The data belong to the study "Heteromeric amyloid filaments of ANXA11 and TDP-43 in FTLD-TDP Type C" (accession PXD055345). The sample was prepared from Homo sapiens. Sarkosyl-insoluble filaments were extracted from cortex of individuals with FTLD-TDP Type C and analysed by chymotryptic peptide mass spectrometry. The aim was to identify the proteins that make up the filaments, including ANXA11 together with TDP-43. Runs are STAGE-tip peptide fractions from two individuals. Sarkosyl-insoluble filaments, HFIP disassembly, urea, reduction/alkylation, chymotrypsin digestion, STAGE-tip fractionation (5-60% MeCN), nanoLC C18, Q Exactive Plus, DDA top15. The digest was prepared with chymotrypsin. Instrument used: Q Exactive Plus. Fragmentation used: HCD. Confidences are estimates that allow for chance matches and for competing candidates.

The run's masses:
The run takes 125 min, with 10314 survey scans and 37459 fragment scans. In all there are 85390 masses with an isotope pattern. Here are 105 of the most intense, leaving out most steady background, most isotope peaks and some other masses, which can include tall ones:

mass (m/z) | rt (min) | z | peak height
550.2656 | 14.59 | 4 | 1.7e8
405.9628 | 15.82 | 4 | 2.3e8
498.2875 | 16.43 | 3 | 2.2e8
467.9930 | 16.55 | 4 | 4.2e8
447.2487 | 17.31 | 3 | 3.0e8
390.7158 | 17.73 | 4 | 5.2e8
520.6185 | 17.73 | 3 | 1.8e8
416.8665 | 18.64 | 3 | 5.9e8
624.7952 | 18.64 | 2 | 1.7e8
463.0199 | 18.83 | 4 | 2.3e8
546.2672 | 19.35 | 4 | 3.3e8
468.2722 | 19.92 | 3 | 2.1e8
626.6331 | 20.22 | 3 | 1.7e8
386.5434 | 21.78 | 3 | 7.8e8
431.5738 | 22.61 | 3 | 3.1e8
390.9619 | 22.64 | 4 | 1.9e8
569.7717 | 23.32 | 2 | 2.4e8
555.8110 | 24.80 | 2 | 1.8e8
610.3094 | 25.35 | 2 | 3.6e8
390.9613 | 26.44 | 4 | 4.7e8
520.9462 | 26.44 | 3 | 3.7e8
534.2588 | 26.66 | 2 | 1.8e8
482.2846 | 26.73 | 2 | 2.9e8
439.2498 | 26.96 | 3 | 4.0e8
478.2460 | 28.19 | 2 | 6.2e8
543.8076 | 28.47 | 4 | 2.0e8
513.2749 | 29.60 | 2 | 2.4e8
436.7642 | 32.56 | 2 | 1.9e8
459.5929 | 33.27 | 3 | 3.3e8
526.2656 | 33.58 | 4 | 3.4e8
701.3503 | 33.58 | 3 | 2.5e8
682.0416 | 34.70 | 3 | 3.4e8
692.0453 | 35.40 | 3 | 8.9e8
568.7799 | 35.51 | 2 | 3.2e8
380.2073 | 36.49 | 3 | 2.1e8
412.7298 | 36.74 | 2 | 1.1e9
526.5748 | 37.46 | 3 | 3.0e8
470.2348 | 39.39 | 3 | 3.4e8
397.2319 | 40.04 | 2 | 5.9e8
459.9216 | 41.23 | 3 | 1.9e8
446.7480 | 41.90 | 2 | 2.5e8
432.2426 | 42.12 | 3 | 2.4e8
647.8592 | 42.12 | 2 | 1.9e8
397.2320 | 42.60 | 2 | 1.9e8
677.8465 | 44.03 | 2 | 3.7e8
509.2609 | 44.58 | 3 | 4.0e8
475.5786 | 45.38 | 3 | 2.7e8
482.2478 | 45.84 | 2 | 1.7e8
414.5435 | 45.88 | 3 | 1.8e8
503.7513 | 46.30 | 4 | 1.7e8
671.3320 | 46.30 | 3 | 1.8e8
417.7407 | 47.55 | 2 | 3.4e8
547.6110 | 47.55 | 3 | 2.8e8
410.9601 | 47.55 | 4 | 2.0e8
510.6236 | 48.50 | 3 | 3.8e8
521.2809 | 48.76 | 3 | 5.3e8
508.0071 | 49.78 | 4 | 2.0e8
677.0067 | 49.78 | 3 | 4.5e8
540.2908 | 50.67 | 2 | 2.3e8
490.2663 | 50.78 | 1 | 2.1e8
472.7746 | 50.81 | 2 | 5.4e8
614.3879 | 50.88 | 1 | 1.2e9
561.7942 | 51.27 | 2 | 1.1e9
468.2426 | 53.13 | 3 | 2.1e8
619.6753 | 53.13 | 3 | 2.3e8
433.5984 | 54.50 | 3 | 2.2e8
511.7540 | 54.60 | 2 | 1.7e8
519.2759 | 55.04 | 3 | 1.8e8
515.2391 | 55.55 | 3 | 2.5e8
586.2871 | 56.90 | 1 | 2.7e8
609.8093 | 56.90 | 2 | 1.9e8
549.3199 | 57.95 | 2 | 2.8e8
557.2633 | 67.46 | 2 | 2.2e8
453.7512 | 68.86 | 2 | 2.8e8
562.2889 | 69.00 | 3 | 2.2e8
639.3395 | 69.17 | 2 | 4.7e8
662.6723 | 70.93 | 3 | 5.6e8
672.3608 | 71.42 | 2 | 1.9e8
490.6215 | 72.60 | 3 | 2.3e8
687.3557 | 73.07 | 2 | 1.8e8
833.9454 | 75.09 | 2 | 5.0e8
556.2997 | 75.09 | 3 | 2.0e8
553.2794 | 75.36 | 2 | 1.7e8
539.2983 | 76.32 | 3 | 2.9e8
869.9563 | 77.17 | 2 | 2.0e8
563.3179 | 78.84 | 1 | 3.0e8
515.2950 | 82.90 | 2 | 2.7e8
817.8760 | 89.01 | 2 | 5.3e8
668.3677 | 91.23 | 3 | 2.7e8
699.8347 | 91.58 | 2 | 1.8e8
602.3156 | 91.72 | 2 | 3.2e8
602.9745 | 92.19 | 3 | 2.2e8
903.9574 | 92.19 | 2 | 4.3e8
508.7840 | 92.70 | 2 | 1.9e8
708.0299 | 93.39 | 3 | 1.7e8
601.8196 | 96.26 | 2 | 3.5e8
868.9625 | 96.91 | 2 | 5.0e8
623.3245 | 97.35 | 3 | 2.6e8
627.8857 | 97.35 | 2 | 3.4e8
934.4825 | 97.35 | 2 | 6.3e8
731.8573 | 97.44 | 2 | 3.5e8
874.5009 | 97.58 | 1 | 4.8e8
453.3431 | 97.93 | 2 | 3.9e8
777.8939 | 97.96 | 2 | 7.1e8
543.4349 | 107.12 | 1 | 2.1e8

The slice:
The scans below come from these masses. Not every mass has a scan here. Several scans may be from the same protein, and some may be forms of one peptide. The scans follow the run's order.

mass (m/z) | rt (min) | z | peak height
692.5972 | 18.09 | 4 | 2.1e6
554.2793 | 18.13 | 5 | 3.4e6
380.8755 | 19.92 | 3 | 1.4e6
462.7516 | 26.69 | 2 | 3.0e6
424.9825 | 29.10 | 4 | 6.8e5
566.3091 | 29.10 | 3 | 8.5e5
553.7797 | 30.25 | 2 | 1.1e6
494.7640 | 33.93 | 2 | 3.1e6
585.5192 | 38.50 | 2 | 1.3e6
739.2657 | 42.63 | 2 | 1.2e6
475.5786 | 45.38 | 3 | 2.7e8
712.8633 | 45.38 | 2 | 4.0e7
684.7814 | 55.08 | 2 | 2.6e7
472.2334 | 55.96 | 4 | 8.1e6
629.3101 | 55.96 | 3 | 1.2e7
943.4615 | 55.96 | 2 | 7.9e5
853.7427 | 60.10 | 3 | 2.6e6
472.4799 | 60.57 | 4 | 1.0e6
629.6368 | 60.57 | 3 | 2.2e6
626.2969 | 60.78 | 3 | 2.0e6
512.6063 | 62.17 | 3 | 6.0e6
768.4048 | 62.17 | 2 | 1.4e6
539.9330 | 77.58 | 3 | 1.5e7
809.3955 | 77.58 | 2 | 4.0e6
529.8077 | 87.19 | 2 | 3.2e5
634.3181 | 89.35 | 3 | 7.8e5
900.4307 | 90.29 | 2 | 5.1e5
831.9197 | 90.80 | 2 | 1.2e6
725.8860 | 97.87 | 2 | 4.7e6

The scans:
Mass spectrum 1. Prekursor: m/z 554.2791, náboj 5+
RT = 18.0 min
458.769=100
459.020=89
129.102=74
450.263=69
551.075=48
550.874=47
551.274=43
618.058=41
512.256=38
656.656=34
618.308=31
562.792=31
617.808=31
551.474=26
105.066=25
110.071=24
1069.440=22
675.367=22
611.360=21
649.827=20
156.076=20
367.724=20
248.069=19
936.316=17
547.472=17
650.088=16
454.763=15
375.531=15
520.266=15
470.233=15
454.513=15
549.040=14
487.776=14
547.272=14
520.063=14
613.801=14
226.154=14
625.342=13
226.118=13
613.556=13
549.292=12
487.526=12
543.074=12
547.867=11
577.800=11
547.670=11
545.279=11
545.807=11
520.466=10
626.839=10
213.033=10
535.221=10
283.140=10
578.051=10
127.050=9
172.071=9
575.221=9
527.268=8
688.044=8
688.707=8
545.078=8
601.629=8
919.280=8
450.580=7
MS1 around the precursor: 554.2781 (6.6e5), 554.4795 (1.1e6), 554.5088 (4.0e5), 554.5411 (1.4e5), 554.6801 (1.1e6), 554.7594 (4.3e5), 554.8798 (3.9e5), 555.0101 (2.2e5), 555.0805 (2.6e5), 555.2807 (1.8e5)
Rank 1: GNKC(+57.02)DMDDKRVVPKGKGEQIAREH - 90%
Peak identities: {"precursor-NH3(5+)+i": 551.08, "precursor-NH3(5+)": 550.87, "precursor-NH3(5+)+2i": 551.27, "y4": 512.26, "y10(2+)": 562.79, "precursor-NH3(5+)+3i": 551.47, "imm H": 110.07, "y12(2+)": 675.37, "y16(3+)": 611.36, "y1": 156.08, "b8": 936.32, "y10(3+)": 375.53, "y22(5+)+i": 520.27, "y8(2+)": 470.23, "y22(5+)": 520.06, "y5": 625.34, "y22(5+)+2i": 520.47, "y11(2+)": 626.84, "b3-NH3": 283.14, "b2": 172.07, "b5": 575.22, "y18(3+)": 688.04, "y12(3+)": 450.58}

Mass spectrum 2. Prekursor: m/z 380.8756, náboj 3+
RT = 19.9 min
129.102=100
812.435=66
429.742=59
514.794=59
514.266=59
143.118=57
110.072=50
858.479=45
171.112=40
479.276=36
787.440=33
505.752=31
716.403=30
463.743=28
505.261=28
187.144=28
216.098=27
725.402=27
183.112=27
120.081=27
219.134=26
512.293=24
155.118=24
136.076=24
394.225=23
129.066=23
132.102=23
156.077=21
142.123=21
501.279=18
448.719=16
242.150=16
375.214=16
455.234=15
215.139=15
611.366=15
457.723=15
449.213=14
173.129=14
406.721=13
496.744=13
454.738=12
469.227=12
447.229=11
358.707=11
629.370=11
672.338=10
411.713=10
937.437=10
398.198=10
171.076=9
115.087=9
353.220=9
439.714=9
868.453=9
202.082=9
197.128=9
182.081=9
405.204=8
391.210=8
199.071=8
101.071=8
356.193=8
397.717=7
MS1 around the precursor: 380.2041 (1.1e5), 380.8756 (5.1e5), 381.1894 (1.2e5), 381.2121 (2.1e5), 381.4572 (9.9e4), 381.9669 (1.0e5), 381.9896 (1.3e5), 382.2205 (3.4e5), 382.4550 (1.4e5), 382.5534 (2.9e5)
Rank 1: ITNSNVRHSL - 99%
Peak identities: {"y7": 812.44, "y9(2+)": 514.27, "imm H": 110.07, "y9-NH3(2+)": 505.75, "y8(2+)": 463.74, "b9(2+)": 505.26, "a2": 187.14, "y6": 725.40, "y2": 219.13, "y4": 512.29, "y1": 132.10, "y8-NH3(2+)": 455.23, "b2": 215.14, "y5": 611.37, "y7(2+)": 406.72, "b9-NH3(2+)": 496.74, "y8-H2O(2+)": 454.74, "b2-H2O": 197.13, "y3": 356.19, "y7-H2O(2+)": 397.72}

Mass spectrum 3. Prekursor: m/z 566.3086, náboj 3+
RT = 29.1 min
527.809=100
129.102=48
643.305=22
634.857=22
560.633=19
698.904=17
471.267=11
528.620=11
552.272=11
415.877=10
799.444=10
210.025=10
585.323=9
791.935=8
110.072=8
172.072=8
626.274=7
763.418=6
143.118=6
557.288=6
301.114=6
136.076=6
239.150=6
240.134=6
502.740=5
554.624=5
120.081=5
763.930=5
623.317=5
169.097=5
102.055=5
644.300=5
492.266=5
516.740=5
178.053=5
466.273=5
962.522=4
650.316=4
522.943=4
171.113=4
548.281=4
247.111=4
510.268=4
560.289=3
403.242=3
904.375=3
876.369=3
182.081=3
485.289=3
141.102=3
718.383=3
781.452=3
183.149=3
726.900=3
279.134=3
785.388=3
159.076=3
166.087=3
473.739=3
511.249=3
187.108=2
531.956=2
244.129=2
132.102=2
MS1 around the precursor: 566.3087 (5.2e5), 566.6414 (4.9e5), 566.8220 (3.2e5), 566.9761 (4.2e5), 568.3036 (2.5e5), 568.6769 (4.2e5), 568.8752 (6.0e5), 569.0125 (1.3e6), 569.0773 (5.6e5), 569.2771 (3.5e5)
Rank 1: NGEKVDVRPATRQNL - 99%
Peak identities: {"y9(2+)": 527.81, "b6": 643.31, "y11(2+)": 634.86, "precursor-NH3(3+)": 560.63, "y12(2+)": 698.90, "y7": 799.44, "y10(2+)": 585.32, "y14(2+)": 791.94, "b2": 172.07, "b6-NH3": 626.27, "b3": 301.11, "int. PA": 169.10, "imm E": 102.06, "y12(3+)": 466.27, "b5-H2O": 510.27, "int. PA-CO": 141.10, "b5-NH3": 511.25, "y1": 132.10}

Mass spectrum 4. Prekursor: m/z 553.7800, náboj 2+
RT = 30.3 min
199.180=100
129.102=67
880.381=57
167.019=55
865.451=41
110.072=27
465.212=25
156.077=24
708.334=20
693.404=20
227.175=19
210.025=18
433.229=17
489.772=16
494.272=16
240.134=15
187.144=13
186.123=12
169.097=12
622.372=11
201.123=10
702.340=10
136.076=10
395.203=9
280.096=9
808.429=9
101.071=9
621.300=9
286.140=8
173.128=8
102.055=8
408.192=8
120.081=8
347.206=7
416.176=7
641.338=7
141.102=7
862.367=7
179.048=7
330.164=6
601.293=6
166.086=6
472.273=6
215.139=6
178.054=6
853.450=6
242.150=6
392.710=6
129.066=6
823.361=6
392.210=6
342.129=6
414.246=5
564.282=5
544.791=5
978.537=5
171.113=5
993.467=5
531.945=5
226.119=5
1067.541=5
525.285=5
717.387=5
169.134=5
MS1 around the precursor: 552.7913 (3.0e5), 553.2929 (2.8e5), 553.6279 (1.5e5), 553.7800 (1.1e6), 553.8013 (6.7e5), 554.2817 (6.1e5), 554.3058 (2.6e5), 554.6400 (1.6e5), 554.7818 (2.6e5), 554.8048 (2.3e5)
Rank 1: LIGDSGVGKTC(+57.02) - 99%
Peak identities: {"a2": 199.18, "y9": 880.38, "y4": 465.21, "y7": 708.33, "b2": 227.18, "y2": 280.10, "y6": 621.30, "int. IGD": 286.14, "y3": 408.19, "y9-H2O": 862.37, "y1": 179.05, "y8": 823.36, "y5": 564.28, "y10": 993.47}

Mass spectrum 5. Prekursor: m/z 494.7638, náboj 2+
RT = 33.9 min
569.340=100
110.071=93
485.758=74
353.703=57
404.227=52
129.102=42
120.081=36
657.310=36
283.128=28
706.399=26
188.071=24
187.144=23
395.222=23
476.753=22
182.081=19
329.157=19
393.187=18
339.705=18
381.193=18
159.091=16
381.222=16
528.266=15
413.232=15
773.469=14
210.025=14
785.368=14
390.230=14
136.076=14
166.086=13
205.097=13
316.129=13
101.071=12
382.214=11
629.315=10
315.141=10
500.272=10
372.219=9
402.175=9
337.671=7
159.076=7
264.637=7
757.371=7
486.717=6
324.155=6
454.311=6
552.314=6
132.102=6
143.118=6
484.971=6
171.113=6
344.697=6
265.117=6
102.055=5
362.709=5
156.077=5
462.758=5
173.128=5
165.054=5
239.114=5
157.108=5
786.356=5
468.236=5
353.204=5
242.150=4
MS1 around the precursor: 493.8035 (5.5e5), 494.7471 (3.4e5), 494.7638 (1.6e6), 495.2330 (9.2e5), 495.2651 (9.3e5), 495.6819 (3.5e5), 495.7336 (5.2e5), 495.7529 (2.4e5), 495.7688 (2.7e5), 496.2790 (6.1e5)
Rank 1: RAILDHTY - 99%
Peak identities: {"b5": 569.34, "imm H": 110.07, "precursor-H2O(2+)": 485.76, "b6(2+)": 353.70, "b7(2+)": 404.23, "y2": 283.13, "b6": 706.40, "b7-H2O(2+)": 395.22, "y1": 182.08, "y6(2+)": 381.19, "imm Y": 136.08, "y3-H2O": 402.18, "b4": 454.31, "b5-NH3": 552.31, "b6-H2O(2+)": 344.70, "y2-H2O": 265.12, "int. HT": 239.11}

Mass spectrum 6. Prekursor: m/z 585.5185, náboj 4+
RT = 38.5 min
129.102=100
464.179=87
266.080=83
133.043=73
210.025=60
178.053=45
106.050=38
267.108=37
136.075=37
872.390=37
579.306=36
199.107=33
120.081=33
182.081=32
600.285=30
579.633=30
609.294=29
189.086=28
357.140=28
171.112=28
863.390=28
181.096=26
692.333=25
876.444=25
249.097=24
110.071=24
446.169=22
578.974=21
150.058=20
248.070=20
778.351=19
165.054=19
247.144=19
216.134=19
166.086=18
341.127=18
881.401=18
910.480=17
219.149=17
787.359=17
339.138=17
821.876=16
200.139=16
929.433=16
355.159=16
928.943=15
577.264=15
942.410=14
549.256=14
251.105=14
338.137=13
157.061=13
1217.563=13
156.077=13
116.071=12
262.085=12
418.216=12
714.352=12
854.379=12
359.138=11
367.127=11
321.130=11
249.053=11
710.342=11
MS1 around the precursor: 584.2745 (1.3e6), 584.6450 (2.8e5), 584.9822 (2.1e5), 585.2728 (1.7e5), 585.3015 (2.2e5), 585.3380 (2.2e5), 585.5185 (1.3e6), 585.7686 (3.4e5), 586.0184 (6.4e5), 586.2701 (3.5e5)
Rank 1: unassigned

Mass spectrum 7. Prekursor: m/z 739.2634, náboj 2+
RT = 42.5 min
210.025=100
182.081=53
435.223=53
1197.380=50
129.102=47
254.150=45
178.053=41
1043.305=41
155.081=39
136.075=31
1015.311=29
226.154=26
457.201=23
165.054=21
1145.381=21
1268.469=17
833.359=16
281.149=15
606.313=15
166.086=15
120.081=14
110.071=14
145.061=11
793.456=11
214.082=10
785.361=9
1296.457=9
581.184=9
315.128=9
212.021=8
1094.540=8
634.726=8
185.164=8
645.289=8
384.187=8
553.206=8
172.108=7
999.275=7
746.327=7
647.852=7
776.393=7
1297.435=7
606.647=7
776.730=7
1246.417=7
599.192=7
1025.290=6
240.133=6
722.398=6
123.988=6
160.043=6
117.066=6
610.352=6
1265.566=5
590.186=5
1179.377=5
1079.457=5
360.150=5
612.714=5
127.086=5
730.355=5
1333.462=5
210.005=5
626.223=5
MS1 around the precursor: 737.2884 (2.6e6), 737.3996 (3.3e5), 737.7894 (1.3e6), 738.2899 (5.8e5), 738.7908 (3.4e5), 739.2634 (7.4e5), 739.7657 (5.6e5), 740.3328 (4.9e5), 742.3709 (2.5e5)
Rank 1: unassigned

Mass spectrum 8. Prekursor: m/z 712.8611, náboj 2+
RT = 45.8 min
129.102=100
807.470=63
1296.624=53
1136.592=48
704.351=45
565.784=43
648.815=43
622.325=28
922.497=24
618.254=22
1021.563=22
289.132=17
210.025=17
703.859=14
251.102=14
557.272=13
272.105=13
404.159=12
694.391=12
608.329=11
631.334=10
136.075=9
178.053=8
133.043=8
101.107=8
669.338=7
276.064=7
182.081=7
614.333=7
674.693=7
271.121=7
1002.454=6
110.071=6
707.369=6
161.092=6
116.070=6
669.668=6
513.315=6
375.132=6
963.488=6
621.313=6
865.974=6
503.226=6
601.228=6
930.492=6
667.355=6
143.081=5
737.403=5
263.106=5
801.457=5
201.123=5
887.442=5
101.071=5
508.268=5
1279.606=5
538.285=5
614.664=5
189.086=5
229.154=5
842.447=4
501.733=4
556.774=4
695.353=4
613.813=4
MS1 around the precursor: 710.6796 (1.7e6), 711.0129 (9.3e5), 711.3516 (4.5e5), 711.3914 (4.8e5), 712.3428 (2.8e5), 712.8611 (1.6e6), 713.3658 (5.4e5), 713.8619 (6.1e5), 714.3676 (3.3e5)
Rank 1: KC(+57.02)DVDIRKDLY - 99%
Peak identities: {"y6": 807.47, "y10": 1296.62, "y9": 1136.59, "precursor-NH3(2+)": 704.35, "b9(2+)": 565.78, "y10(2+)": 648.82, "b10(2+)": 622.33, "y7": 922.50, "b5": 618.25, "y8": 1021.56, "b2": 289.13, "precursor-H2O(2+)": 703.86, "b9-NH3(2+)": 557.27, "b2-NH3": 272.11, "b3": 404.16, "y5": 694.39, "imm Y": 136.08, "imm C(cam)": 133.04, "a1": 101.11, "int. C(+57.02)D": 276.06, "y1": 182.08, "b2-H2O": 271.12, "int. DIRK": 513.32, "int. C(+57.02)DV": 375.13, "b4": 503.23, "b5-NH3": 601.23, "b7": 887.44, "b8(2+)": 508.27, "y10-NH3": 1279.61, "y4": 538.29, "b9-H2O(2+)": 556.77, "b10-NH3(2+)": 613.81}

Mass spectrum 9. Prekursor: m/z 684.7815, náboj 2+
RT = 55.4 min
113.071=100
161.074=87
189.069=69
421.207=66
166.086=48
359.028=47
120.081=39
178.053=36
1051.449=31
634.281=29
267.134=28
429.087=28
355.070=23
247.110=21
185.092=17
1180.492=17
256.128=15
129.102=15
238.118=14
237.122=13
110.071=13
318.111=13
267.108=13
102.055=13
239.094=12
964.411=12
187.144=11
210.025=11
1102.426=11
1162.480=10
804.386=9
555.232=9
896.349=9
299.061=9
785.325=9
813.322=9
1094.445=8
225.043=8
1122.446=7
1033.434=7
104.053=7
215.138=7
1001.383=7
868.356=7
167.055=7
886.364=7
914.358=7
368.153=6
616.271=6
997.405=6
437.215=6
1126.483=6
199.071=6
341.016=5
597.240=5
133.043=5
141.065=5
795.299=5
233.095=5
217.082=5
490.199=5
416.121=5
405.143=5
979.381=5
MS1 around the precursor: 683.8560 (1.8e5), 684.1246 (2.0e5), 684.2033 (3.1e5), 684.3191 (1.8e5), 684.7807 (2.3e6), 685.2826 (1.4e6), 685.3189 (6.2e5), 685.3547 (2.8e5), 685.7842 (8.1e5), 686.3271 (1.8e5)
Rank 1: GMESC(+57.02)GIHETTF - 99%
Peak identities: {"a2": 161.07, "b2": 189.07, "y1": 166.09, "imm F": 120.08, "y9": 1051.45, "y5": 634.28, "y2": 267.13, "y10": 1180.49, "imm H": 110.07, "b3": 318.11, "int. HE": 267.11, "imm E": 102.06, "y8": 964.41, "b10": 1102.43, "y10-H2O": 1162.48, "y7": 804.39, "y9-H2O": 1033.43, "imm M": 104.05, "b9": 1001.38, "int. HET": 368.15, "y5-H2O": 616.27, "int. GIHE": 437.22, "int. ES-H2O": 199.07, "imm C(cam)": 133.04, "int. ES": 217.08, "b4": 405.14}

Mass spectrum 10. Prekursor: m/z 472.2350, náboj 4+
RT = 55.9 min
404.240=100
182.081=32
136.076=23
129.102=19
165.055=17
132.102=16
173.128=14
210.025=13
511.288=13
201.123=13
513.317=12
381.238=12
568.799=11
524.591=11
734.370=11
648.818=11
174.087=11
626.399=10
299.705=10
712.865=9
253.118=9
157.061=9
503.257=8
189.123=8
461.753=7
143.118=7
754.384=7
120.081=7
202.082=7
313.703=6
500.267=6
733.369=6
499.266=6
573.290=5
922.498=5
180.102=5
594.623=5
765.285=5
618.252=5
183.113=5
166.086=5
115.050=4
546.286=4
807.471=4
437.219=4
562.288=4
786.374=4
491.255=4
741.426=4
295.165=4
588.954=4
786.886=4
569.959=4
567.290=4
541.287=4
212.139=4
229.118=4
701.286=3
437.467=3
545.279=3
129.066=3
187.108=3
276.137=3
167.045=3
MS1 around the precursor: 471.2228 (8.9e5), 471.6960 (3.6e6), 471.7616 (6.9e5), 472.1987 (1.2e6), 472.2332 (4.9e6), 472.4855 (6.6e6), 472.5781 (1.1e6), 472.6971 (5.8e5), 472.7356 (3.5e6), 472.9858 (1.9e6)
Against scan 8, this peptide measures about 461.20 Da heavier. Shared peaks include that scan's y1, y6, y7 and y10(2+).
Rank 1: NSIM(+15.99)KC(+57.02)DVDIRKDLY - 99%
Peak identities: {"y6(2+)": 404.24, "y1": 182.08, "imm Y": 136.08, "int. SI-CO": 173.13, "y8(2+)": 511.29, "int. SI": 201.12, "int. DIRK": 513.32, "y9(2+)": 568.80, "y12(3+)": 524.59, "y10(2+)": 648.82, "a2": 174.09, "y11(2+)": 712.87, "y7(2+)": 461.75, "y12-CH4SO(2+)": 754.38, "b2": 202.08, "y7": 922.50, "int. SI-H2O": 183.11, "y6": 807.47, "y13(3+)": 562.29, "y12(2+)": 786.37, "y2": 295.17, "int. DI": 229.12, "int. M(+15.99)K": 276.14}

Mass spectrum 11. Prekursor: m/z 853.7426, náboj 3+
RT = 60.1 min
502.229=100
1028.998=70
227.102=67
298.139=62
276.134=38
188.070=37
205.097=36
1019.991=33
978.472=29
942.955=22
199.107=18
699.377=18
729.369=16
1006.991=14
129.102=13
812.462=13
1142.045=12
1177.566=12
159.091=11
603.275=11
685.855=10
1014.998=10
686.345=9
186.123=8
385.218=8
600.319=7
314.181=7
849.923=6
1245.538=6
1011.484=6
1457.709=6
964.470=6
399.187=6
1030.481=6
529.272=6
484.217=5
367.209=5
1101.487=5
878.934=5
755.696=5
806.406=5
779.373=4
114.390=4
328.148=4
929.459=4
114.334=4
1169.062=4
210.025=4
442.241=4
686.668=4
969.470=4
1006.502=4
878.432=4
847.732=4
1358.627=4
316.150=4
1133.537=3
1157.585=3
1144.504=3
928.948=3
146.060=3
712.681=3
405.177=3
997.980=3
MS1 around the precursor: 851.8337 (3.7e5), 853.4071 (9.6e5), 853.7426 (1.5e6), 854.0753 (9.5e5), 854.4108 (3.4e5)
Rank 1: AGGKAGSAVISEEGRSPGSGEATPEAW selected as M+1 - 99%
Peak identities: {"y4": 502.23, "b23(2+)": 1029.00, "int. PE": 227.10, "int. PEA": 298.14, "y2": 276.13, "y1": 205.10, "b23-H2O(2+)": 1019.99, "b22(2+)": 978.47, "b21(2+)": 942.96, "int. TP": 199.11, "b9": 699.38, "b16(2+)": 729.37, "b10": 812.46, "b25(2+)": 1142.05, "b26(2+)": 1177.57, "imm W": 159.09, "y5": 603.28, "b15(2+)": 685.86, "int. GK": 186.12, "b5": 385.22, "b4": 314.18, "b19(2+)": 849.92, "int. EATP": 399.19, "b7": 529.27, "y4-H2O": 484.22, "b5-H2O": 367.21, "y11": 1101.49, "b20(2+)+i": 878.93, "b18(2+)": 806.41, "int. TPE": 328.15, "b6": 442.24, "b22-H2O(2+)": 969.47, "b20(2+)": 878.43, "precursor-NH3(3+)": 847.73, "b25-NH3(2+)": 1133.54, "b13": 1157.59, "y3": 405.18}

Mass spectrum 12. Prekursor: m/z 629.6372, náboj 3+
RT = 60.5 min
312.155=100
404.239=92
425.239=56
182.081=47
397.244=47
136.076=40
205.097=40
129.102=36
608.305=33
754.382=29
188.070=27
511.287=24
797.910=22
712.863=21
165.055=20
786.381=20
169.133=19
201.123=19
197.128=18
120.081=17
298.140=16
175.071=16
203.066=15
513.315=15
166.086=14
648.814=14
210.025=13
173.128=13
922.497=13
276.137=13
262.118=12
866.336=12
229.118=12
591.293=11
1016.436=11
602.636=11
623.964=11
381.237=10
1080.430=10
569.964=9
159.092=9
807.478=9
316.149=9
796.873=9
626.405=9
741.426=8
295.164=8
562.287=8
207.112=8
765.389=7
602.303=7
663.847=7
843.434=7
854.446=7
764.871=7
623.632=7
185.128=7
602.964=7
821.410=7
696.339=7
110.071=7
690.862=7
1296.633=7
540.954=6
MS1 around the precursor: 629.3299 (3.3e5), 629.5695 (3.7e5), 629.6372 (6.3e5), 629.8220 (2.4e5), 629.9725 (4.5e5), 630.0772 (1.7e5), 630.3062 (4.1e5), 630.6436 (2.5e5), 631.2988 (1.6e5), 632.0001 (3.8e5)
Against scan 10, this peptide measures about 0.98 Da heavier. Recurring here: scan 10's y6, y6(2+), y7, y8(2+), y10(2+), y11(2+), y12(2+) and y13(3+). Shifted by that mass: that scan's b2 to 203.07.
Rank 1: N(+0.98)SIM(+15.99)KC(+57.02)DVDIRKDLY - 98%
Peak identities: {"y6(2+)": 404.24, "y1": 182.08, "imm Y": 136.08, "precursor-CH4SO(3+)": 608.31, "y12-CH4SO(2+)": 754.38, "y8(2+)": 511.29, "y11(2+)": 712.86, "y12(2+)": 786.38, "b3-H2O": 298.14, "a2": 175.07, "b2": 203.07, "int. DIRK": 513.32, "y10(2+)": 648.81, "y7": 922.50, "b7": 866.34, "y14(3+)": 591.29, "b9-CH4SO": 1016.44, "precursor-NH3(3+)": 623.96, "b9": 1080.43, "y6": 807.48, "b3": 316.15, "b13(2+)": 796.87, "y2": 295.16, "y13(3+)": 562.29, "precursor-H2O(3+)": 623.63, "y10": 1296.63}

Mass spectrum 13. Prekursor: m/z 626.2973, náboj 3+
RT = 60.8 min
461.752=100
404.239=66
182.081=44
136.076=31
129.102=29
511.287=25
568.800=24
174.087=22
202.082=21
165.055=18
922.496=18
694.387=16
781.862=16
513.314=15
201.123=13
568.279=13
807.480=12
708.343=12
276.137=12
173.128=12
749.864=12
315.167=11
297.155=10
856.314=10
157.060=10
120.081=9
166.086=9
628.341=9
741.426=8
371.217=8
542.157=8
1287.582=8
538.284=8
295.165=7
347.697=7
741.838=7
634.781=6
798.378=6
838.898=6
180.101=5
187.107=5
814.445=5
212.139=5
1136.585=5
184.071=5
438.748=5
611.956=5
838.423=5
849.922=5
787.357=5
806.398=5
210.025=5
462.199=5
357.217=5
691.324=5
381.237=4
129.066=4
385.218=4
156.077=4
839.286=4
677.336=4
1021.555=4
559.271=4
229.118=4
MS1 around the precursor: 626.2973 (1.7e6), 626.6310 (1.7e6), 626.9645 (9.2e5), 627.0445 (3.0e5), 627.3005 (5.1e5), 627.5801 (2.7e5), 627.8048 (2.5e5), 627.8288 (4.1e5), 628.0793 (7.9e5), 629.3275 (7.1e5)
Against scan 10, this peptide measures about 9.04 Da lighter. Recurring here: scan 10's b2, y1, y2, y6(2+), y7, y7(2+), y8(2+) and y9(2+). Shifted by that mass, divided by the ion's charge: scan 10's y11(2+) to 708.34, y12(2+) to 781.86, y13(3+) to 559.27.
Rank 1: NSIM(+15.99)KC(+47.98)DVDIRKDLY - 90%
Peak identities: {"y7(2+)": 461.75, "y6(2+)": 404.24, "y1": 182.08, "imm Y": 136.08, "y8(2+)": 511.29, "y9(2+)": 568.80, "a2": 174.09, "b2": 202.08, "y7": 922.50, "y5": 694.39, "y12(2+)": 781.86, "int. DIRK": 513.31, "int. SI": 201.12, "y11(2+)": 708.34, "int. M(+15.99)K": 276.14, "int. SI-CO": 173.13, "y12-CH4SO(2+)": 749.86, "b3": 315.17, "b3-H2O": 297.16, "b7": 856.31, "int. M(+15.99)KC(+47.98)D": 542.16, "y10": 1287.58, "y4": 538.28, "y2": 295.17, "y5(2+)": 347.70, "y9": 1136.59, "b2-H2O": 184.07, "b4": 462.20, "int. DIR": 385.22, "b7-NH3": 839.29, "y13(3+)": 559.27, "int. DI": 229.12}

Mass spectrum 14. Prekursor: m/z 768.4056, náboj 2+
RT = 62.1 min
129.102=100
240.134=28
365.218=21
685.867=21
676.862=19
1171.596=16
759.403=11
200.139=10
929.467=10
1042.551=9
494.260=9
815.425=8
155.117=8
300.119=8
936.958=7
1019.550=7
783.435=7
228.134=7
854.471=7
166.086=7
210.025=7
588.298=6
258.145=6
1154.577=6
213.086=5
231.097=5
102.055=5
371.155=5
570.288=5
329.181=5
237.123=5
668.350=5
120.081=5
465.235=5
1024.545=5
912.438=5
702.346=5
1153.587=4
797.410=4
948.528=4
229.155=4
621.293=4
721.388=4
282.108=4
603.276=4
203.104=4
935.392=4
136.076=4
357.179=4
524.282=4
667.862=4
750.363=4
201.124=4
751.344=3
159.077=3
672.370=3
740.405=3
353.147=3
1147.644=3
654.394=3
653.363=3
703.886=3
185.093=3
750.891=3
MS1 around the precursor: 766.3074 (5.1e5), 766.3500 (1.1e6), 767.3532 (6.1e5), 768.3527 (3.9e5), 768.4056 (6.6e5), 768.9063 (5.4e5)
Rank 1: ETSAKANINIEKAF - 99%
Peak identities: {"int. EK-H2O": 240.13, "y3": 365.22, "b13(2+)": 685.87, "b13-H2O(2+)": 676.86, "b11": 1171.60, "precursor-H2O(2+)": 759.40, "int. AK": 200.14, "b9": 929.47, "b10": 1042.55, "y4": 494.26, "b8": 815.43, "b3-H2O": 300.12, "y9": 1019.55, "int. NI": 228.13, "y1": 166.09, "b6": 588.30, "int. EK": 258.15, "b11-NH3": 1154.58, "b2-H2O": 213.09, "b2": 231.10, "a1": 102.06, "b4-H2O": 371.16, "b6-H2O": 570.29, "int. EKA": 329.18, "y2": 237.12, "imm F": 120.08, "b9(2+)": 465.24, "b10-H2O": 1024.55, "b9-NH3": 912.44, "b7": 702.35, "b11-H2O": 1153.59, "b8-H2O": 797.41, "y6": 721.39, "a2": 203.10, "int. NIE": 357.18, "int. SA": 159.08, "y10": 1147.64, "y12(2+)": 653.36, "y13(2+)": 703.89}

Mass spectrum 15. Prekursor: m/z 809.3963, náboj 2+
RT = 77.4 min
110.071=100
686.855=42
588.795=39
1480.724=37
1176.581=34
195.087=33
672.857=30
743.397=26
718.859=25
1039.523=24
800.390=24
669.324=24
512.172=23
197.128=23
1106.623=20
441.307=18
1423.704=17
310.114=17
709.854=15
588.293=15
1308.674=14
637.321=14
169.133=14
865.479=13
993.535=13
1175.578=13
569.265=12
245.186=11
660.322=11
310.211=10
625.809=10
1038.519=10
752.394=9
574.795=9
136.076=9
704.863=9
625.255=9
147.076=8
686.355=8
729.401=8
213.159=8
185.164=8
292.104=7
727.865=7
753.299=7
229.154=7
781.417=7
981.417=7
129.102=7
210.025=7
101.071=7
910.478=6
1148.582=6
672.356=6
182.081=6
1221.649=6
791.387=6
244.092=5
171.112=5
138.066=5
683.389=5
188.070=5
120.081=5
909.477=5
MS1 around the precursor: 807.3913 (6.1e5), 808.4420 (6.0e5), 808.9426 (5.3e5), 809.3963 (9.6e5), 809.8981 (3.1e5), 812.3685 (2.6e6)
Rank 1: HGDSDLQLDRISVY - 99%
Peak identities: {"imm H": 110.07, "y13": 1480.72, "b2": 195.09, "b13(2+)": 718.86, "precursor-H2O(2+)": 800.39, "b12(2+)": 669.32, "b5": 512.17, "y9": 1106.62, "y12": 1423.70, "b3": 310.11, "b13-H2O(2+)": 709.85, "y11": 1308.67, "y7": 865.48, "y8": 993.54, "b10(2+)": 569.27, "b12-H2O(2+)": 660.32, "b11(2+)": 625.81, "y6": 752.39, "imm Y": 136.08, "b6": 625.26, "b3-H2O": 292.10, "b9": 981.42, "imm Q": 101.07, "y1": 182.08, "y10": 1221.65}
Probable second peptide in the scan: NELRVAPEEHPVLL (2+, m/z 808.44): b2 244.09, y2 245.19, y4 441.31, b8 909.48, b9 1038.52, b10 1175.58

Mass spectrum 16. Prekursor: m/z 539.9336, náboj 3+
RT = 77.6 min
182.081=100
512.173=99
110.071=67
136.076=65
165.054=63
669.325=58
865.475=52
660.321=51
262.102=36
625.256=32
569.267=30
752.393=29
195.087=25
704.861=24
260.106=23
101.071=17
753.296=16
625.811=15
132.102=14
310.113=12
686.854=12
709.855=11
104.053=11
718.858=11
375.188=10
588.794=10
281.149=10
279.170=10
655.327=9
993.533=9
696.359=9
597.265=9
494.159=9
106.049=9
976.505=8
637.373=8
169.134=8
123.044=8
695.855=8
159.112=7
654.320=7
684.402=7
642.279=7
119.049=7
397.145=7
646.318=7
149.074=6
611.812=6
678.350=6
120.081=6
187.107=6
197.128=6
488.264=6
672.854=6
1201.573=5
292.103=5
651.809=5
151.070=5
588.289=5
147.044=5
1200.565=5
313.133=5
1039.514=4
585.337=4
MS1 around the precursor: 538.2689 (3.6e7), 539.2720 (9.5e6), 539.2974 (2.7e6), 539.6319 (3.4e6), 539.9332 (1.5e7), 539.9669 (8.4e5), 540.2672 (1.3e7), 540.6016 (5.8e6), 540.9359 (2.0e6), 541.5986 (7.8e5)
The same neutral mass as scan 15, at another charge and at about the same time. Shared peaks include scan 15's b10(2+), b11(2+), b12(2+), b13(2+), y1, y6, y7 and y8.
Rank 1: HGDSDLQLDRISVY - 99%
Peak identities: {"y1": 182.08, "b5": 512.17, "imm H": 110.07, "imm Y": 136.08, "b12(2+)": 669.33, "y7": 865.48, "b12-H2O(2+)": 660.32, "b6": 625.26, "b10(2+)": 569.27, "y6": 752.39, "b2": 195.09, "imm Q": 101.07, "b11(2+)": 625.81, "b3": 310.11, "b13-H2O(2+)": 709.86, "b13(2+)": 718.86, "y2": 281.15, "y8": 993.53, "a6": 597.27, "b5-H2O": 494.16, "y8-NH3": 976.51, "int. SV-CO": 159.11, "b4": 397.15, "int. SV": 187.11, "y8-H2O(2+)": 488.26, "b3-H2O": 292.10, "b6(2+)": 313.13}

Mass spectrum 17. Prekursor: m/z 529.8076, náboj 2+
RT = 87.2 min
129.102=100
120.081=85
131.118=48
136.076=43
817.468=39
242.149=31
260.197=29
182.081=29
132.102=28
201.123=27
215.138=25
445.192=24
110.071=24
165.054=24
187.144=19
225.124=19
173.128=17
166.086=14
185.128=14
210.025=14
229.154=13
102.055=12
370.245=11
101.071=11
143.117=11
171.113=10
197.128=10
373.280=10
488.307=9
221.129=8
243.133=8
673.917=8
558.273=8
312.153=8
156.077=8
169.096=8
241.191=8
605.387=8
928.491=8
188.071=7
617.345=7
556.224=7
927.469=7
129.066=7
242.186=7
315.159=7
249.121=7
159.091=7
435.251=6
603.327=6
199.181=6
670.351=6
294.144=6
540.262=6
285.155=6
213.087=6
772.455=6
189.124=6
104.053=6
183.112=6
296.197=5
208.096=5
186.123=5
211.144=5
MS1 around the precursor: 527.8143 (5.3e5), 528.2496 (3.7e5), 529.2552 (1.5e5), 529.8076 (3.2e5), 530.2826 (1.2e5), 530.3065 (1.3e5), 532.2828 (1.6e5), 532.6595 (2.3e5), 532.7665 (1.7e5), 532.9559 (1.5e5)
Rank 1: LQSIEDIKL - 99%
Peak identities: {"y7": 817.47, "b2": 242.15, "y2": 260.20, "y1": 132.10, "b2-NH3": 225.12, "imm E": 102.06, "imm Q": 101.07, "y3": 373.28, "y4": 488.31, "b3-NH3": 312.15, "y8-NH3": 928.49, "y5": 617.35, "y2-H2O": 242.19}

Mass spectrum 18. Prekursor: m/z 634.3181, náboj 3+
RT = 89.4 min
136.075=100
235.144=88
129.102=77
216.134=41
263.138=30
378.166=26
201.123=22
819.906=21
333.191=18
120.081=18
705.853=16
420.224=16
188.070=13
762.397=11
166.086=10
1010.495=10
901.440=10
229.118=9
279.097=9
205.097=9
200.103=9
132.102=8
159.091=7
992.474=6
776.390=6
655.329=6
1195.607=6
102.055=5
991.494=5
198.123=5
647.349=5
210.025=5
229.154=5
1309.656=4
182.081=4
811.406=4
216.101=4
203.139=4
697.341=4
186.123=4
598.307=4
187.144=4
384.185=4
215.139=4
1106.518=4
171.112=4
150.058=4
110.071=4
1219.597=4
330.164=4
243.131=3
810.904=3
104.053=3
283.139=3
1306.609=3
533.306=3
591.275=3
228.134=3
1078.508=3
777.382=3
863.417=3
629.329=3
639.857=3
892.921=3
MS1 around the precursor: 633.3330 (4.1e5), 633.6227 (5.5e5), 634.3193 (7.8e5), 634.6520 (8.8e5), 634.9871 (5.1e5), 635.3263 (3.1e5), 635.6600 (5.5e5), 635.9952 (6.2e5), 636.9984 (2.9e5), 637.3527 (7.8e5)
Rank 1: VYDITNGKSFENISKW - 99%
Peak identities: {"imm Y": 136.08, "a2": 235.14, "int. KS": 216.13, "b2": 263.14, "b3": 378.17, "int. IS": 201.12, "y14(2+)": 819.91, "y2": 333.19, "imm F": 120.08, "y12(2+)": 705.85, "y3": 420.22, "y13(2+)": 762.40, "y8": 1010.50, "y15(2+)": 901.44, "int. DI": 229.12, "int. YD": 279.10, "y1": 205.10, "imm W": 159.09, "y8-H2O": 992.47, "y6": 776.39, "y11(2+)": 655.33, "y10": 1195.61, "imm E": 102.06, "int. KS-H2O": 198.12, "y5": 647.35, "y11": 1309.66, "y14-H2O(2+)+i": 811.41, "y12-NH3(2+)": 697.34, "int. GK": 186.12, "y10(2+)": 598.31, "int. IT-CO": 187.14, "int. IT": 215.14, "int. DIT": 330.16, "y14-H2O(2+)": 810.90, "y4": 533.31, "int. NI": 228.13, "y15-NH3(2+)": 892.92}

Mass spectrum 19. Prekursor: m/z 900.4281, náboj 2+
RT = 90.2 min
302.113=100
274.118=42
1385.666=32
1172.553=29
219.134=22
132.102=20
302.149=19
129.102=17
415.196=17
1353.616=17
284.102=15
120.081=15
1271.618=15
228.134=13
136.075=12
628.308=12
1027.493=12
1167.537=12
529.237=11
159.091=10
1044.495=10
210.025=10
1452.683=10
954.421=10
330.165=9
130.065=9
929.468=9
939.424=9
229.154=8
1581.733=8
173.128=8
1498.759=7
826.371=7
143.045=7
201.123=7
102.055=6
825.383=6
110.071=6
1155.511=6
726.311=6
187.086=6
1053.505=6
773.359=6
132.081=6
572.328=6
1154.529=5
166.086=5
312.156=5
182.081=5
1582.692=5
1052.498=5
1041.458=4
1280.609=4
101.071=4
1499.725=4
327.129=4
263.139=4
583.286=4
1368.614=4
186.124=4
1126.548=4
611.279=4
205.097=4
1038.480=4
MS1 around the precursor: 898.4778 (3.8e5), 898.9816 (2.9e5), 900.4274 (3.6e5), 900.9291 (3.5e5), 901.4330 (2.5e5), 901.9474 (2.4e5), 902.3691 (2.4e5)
Rank 1: DWINVQDRPNDVESL - 99%
Peak identities: {"b2": 302.11, "a2": 274.12, "y12": 1385.67, "y10": 1172.55, "y2": 219.13, "y1": 132.10, "b3": 415.20, "b11": 1353.62, "b2-H2O": 284.10, "y11": 1271.62, "int. IN": 228.13, "b5": 628.31, "b8": 1027.49, "b4": 529.24, "imm W": 159.09, "y9": 1044.50, "b12": 1452.68, "y3-H2O": 330.17, "y8": 929.47, "b13": 1581.73, "y13": 1498.76, "b14-NH3(2+)": 826.37, "y2-H2O": 201.12, "imm E": 102.06, "y7": 773.36, "imm Q": 101.07, "int. PND": 327.13, "b5-NH3": 611.28}

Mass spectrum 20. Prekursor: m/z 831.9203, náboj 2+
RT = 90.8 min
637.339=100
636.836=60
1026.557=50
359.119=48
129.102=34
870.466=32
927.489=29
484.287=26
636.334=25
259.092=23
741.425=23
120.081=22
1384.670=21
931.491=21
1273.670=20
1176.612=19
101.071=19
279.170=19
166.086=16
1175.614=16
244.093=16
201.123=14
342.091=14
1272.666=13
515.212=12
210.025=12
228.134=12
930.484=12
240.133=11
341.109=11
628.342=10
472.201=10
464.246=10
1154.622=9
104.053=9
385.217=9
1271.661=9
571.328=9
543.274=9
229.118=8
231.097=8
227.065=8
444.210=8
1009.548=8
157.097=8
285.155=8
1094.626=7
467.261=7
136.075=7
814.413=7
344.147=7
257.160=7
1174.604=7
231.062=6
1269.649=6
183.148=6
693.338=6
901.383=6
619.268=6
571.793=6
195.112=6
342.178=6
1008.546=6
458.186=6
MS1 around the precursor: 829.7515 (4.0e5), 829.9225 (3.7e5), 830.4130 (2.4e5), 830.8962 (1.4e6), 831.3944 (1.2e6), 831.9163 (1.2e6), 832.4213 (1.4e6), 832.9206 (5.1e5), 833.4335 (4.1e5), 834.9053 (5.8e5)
Rank 1: KQQVSGLEGVQDDLF - 99%
Peak identities: {"b10": 1026.56, "int. QDD": 359.12, "b8": 870.47, "b9": 927.49, "b4": 484.29, "b7": 741.43, "imm F": 120.08, "b13": 1384.67, "imm Q": 101.07, "y2": 279.17, "y1": 166.09, "b2-NH3": 240.13, "b6": 628.34, "int. QDDL": 472.20, "b9(2+)": 464.25, "b11": 1154.62, "b3": 385.22, "int. GVQ": 285.16, "b4-NH3": 467.26, "int. DDL": 344.15, "b2": 257.16, "b12": 1269.65, "y5-H2O": 619.27, "b10-H2O": 1008.55, "int. VQDD": 458.19}

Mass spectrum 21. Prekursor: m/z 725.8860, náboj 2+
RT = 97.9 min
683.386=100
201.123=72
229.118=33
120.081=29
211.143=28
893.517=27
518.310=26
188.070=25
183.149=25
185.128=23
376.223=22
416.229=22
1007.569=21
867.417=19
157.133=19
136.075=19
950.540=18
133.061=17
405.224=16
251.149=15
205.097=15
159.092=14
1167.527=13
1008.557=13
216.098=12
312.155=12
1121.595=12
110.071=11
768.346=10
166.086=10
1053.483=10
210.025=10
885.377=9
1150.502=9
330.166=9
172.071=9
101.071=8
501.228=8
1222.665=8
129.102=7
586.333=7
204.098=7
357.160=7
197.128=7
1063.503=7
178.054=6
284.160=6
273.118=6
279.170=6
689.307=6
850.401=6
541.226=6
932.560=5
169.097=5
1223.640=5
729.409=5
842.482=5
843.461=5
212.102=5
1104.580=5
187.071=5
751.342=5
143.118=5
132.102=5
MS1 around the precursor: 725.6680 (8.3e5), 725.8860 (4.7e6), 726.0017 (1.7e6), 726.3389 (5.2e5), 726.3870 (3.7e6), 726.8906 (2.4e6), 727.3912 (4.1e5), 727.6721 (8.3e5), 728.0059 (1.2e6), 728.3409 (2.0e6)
Rank 1: DLTNGGPLPGLHLF - 99%
Peak identities: {"y6": 683.39, "a2": 201.12, "b2": 229.12, "imm F": 120.08, "int. PL": 211.14, "y8": 893.52, "int. PGLHL": 518.31, "int. PL-CO": 183.15, "y3": 416.23, "y10": 1007.57, "y9": 950.54, "int. PGLH": 405.22, "int. LH": 251.15, "int. TN": 216.10, "b3-H2O": 312.16, "imm H": 110.07, "y1": 166.09, "b3": 330.17, "int. NG": 172.07, "b5": 501.23, "y12": 1222.67, "y5": 586.33, "int. TNG": 273.12, "y2": 279.17, "b6-NH3": 541.23, "int. GGP": 212.10, "y11-NH3": 1104.58}

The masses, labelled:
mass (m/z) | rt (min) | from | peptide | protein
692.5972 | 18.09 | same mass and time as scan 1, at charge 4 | GNKC(+57.02)DMDDKRVVPKGKGEQIAREH | RAB10
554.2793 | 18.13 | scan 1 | GNKC(+57.02)DMDDKRVVPKGKGEQIAREH | RAB10
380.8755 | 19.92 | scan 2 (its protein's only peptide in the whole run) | ITNSNVRHSL | GALK1 (rests on one peptide)
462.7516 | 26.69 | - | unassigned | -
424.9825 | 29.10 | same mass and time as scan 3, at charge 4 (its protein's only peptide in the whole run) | NGEKVDVRPATRQNL | CPSF7 (rests on one peptide)
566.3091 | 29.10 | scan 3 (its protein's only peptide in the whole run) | NGEKVDVRPATRQNL | CPSF7 (rests on one peptide)
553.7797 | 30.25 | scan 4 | LIGDSGVGKTC(+57.02) | RAB10 (or a close relative)
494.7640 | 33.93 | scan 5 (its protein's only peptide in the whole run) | RAILDHTY | ACTL6B (rests on one peptide)
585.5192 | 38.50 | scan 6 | unassigned | -
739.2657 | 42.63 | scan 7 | unassigned | -
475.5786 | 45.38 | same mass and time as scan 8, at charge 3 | KC(+57.02)DVDIRKDLY | ACTB (or a close relative)
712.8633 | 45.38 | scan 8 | KC(+57.02)DVDIRKDLY | ACTB (or a close relative)
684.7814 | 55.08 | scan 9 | GMESC(+57.02)GIHETTF | ACTB (or a close relative)
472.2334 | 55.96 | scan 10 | NSIM(+15.99)KC(+57.02)DVDIRKDLY | ACTB (or a close relative)
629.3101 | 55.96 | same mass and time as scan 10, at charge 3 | NSIM(+15.99)KC(+57.02)DVDIRKDLY | ACTB (or a close relative)
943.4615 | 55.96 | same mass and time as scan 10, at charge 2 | NSIM(+15.99)KC(+57.02)DVDIRKDLY | ACTB (or a close relative)
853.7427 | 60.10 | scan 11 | AGGKAGSAVISEEGRSPGSGEATPEAW selected as M+1 | DGKQ
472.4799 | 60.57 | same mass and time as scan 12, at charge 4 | N(+0.98)SIM(+15.99)KC(+57.02)DVDIRKDLY | ACTB (or a close relative)
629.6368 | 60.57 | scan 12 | N(+0.98)SIM(+15.99)KC(+57.02)DVDIRKDLY | ACTB (or a close relative)
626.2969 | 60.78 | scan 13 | NSIM(+15.99)KC(+47.98)DVDIRKDLY | ACTB (or a close relative)
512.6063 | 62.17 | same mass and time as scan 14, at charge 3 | ETSAKANINIEKAF | RAB10
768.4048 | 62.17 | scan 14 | ETSAKANINIEKAF | RAB10
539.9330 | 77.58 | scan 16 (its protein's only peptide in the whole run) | HGDSDLQLDRISVY | TUBB (rests on one peptide)
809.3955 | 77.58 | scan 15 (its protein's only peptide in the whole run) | HGDSDLQLDRISVY | TUBB (rests on one peptide)
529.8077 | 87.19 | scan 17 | LQSIEDIKL | RB1CC1
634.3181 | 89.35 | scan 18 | VYDITNGKSFENISKW | RAB10
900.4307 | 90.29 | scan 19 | DWINVQDRPNDVESL | RB1CC1
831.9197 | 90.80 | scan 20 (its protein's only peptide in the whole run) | KQQVSGLEGVQDDLF | ISG15 (rests on one peptide)
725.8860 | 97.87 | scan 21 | DLTNGGPLPGLHLF | DGKQ

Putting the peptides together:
- Scans 1, 4, 14 and 18: 4 peptides of Ras-related protein Rab-10 (RAB10, P61026). These scans cover residues 14-24, 88-103, 121-144 and 150-163 of its 200 residues. 1 of the peptides could also come from a close relative.
- Scans 8, 9, 10, 12 and 13: 3 peptides of Actin, cytoplasmic 1 (ACTB, P60709). These scans cover residues 268-294 of its 375 residues. Each could also come from a close relative.
- Scans 11 and 21: 2 peptides of Diacylglycerol kinase theta (DGKQ, P52824). These scans cover residues 361-387 and 620-633 of its 942 residues.
- Scans 17 and 19: 2 peptides of RB1-inducible coiled-coil protein 1 (RB1CC1, Q8TDY2). These scans cover residues 179-187 and 310-324 of its 1594 residues.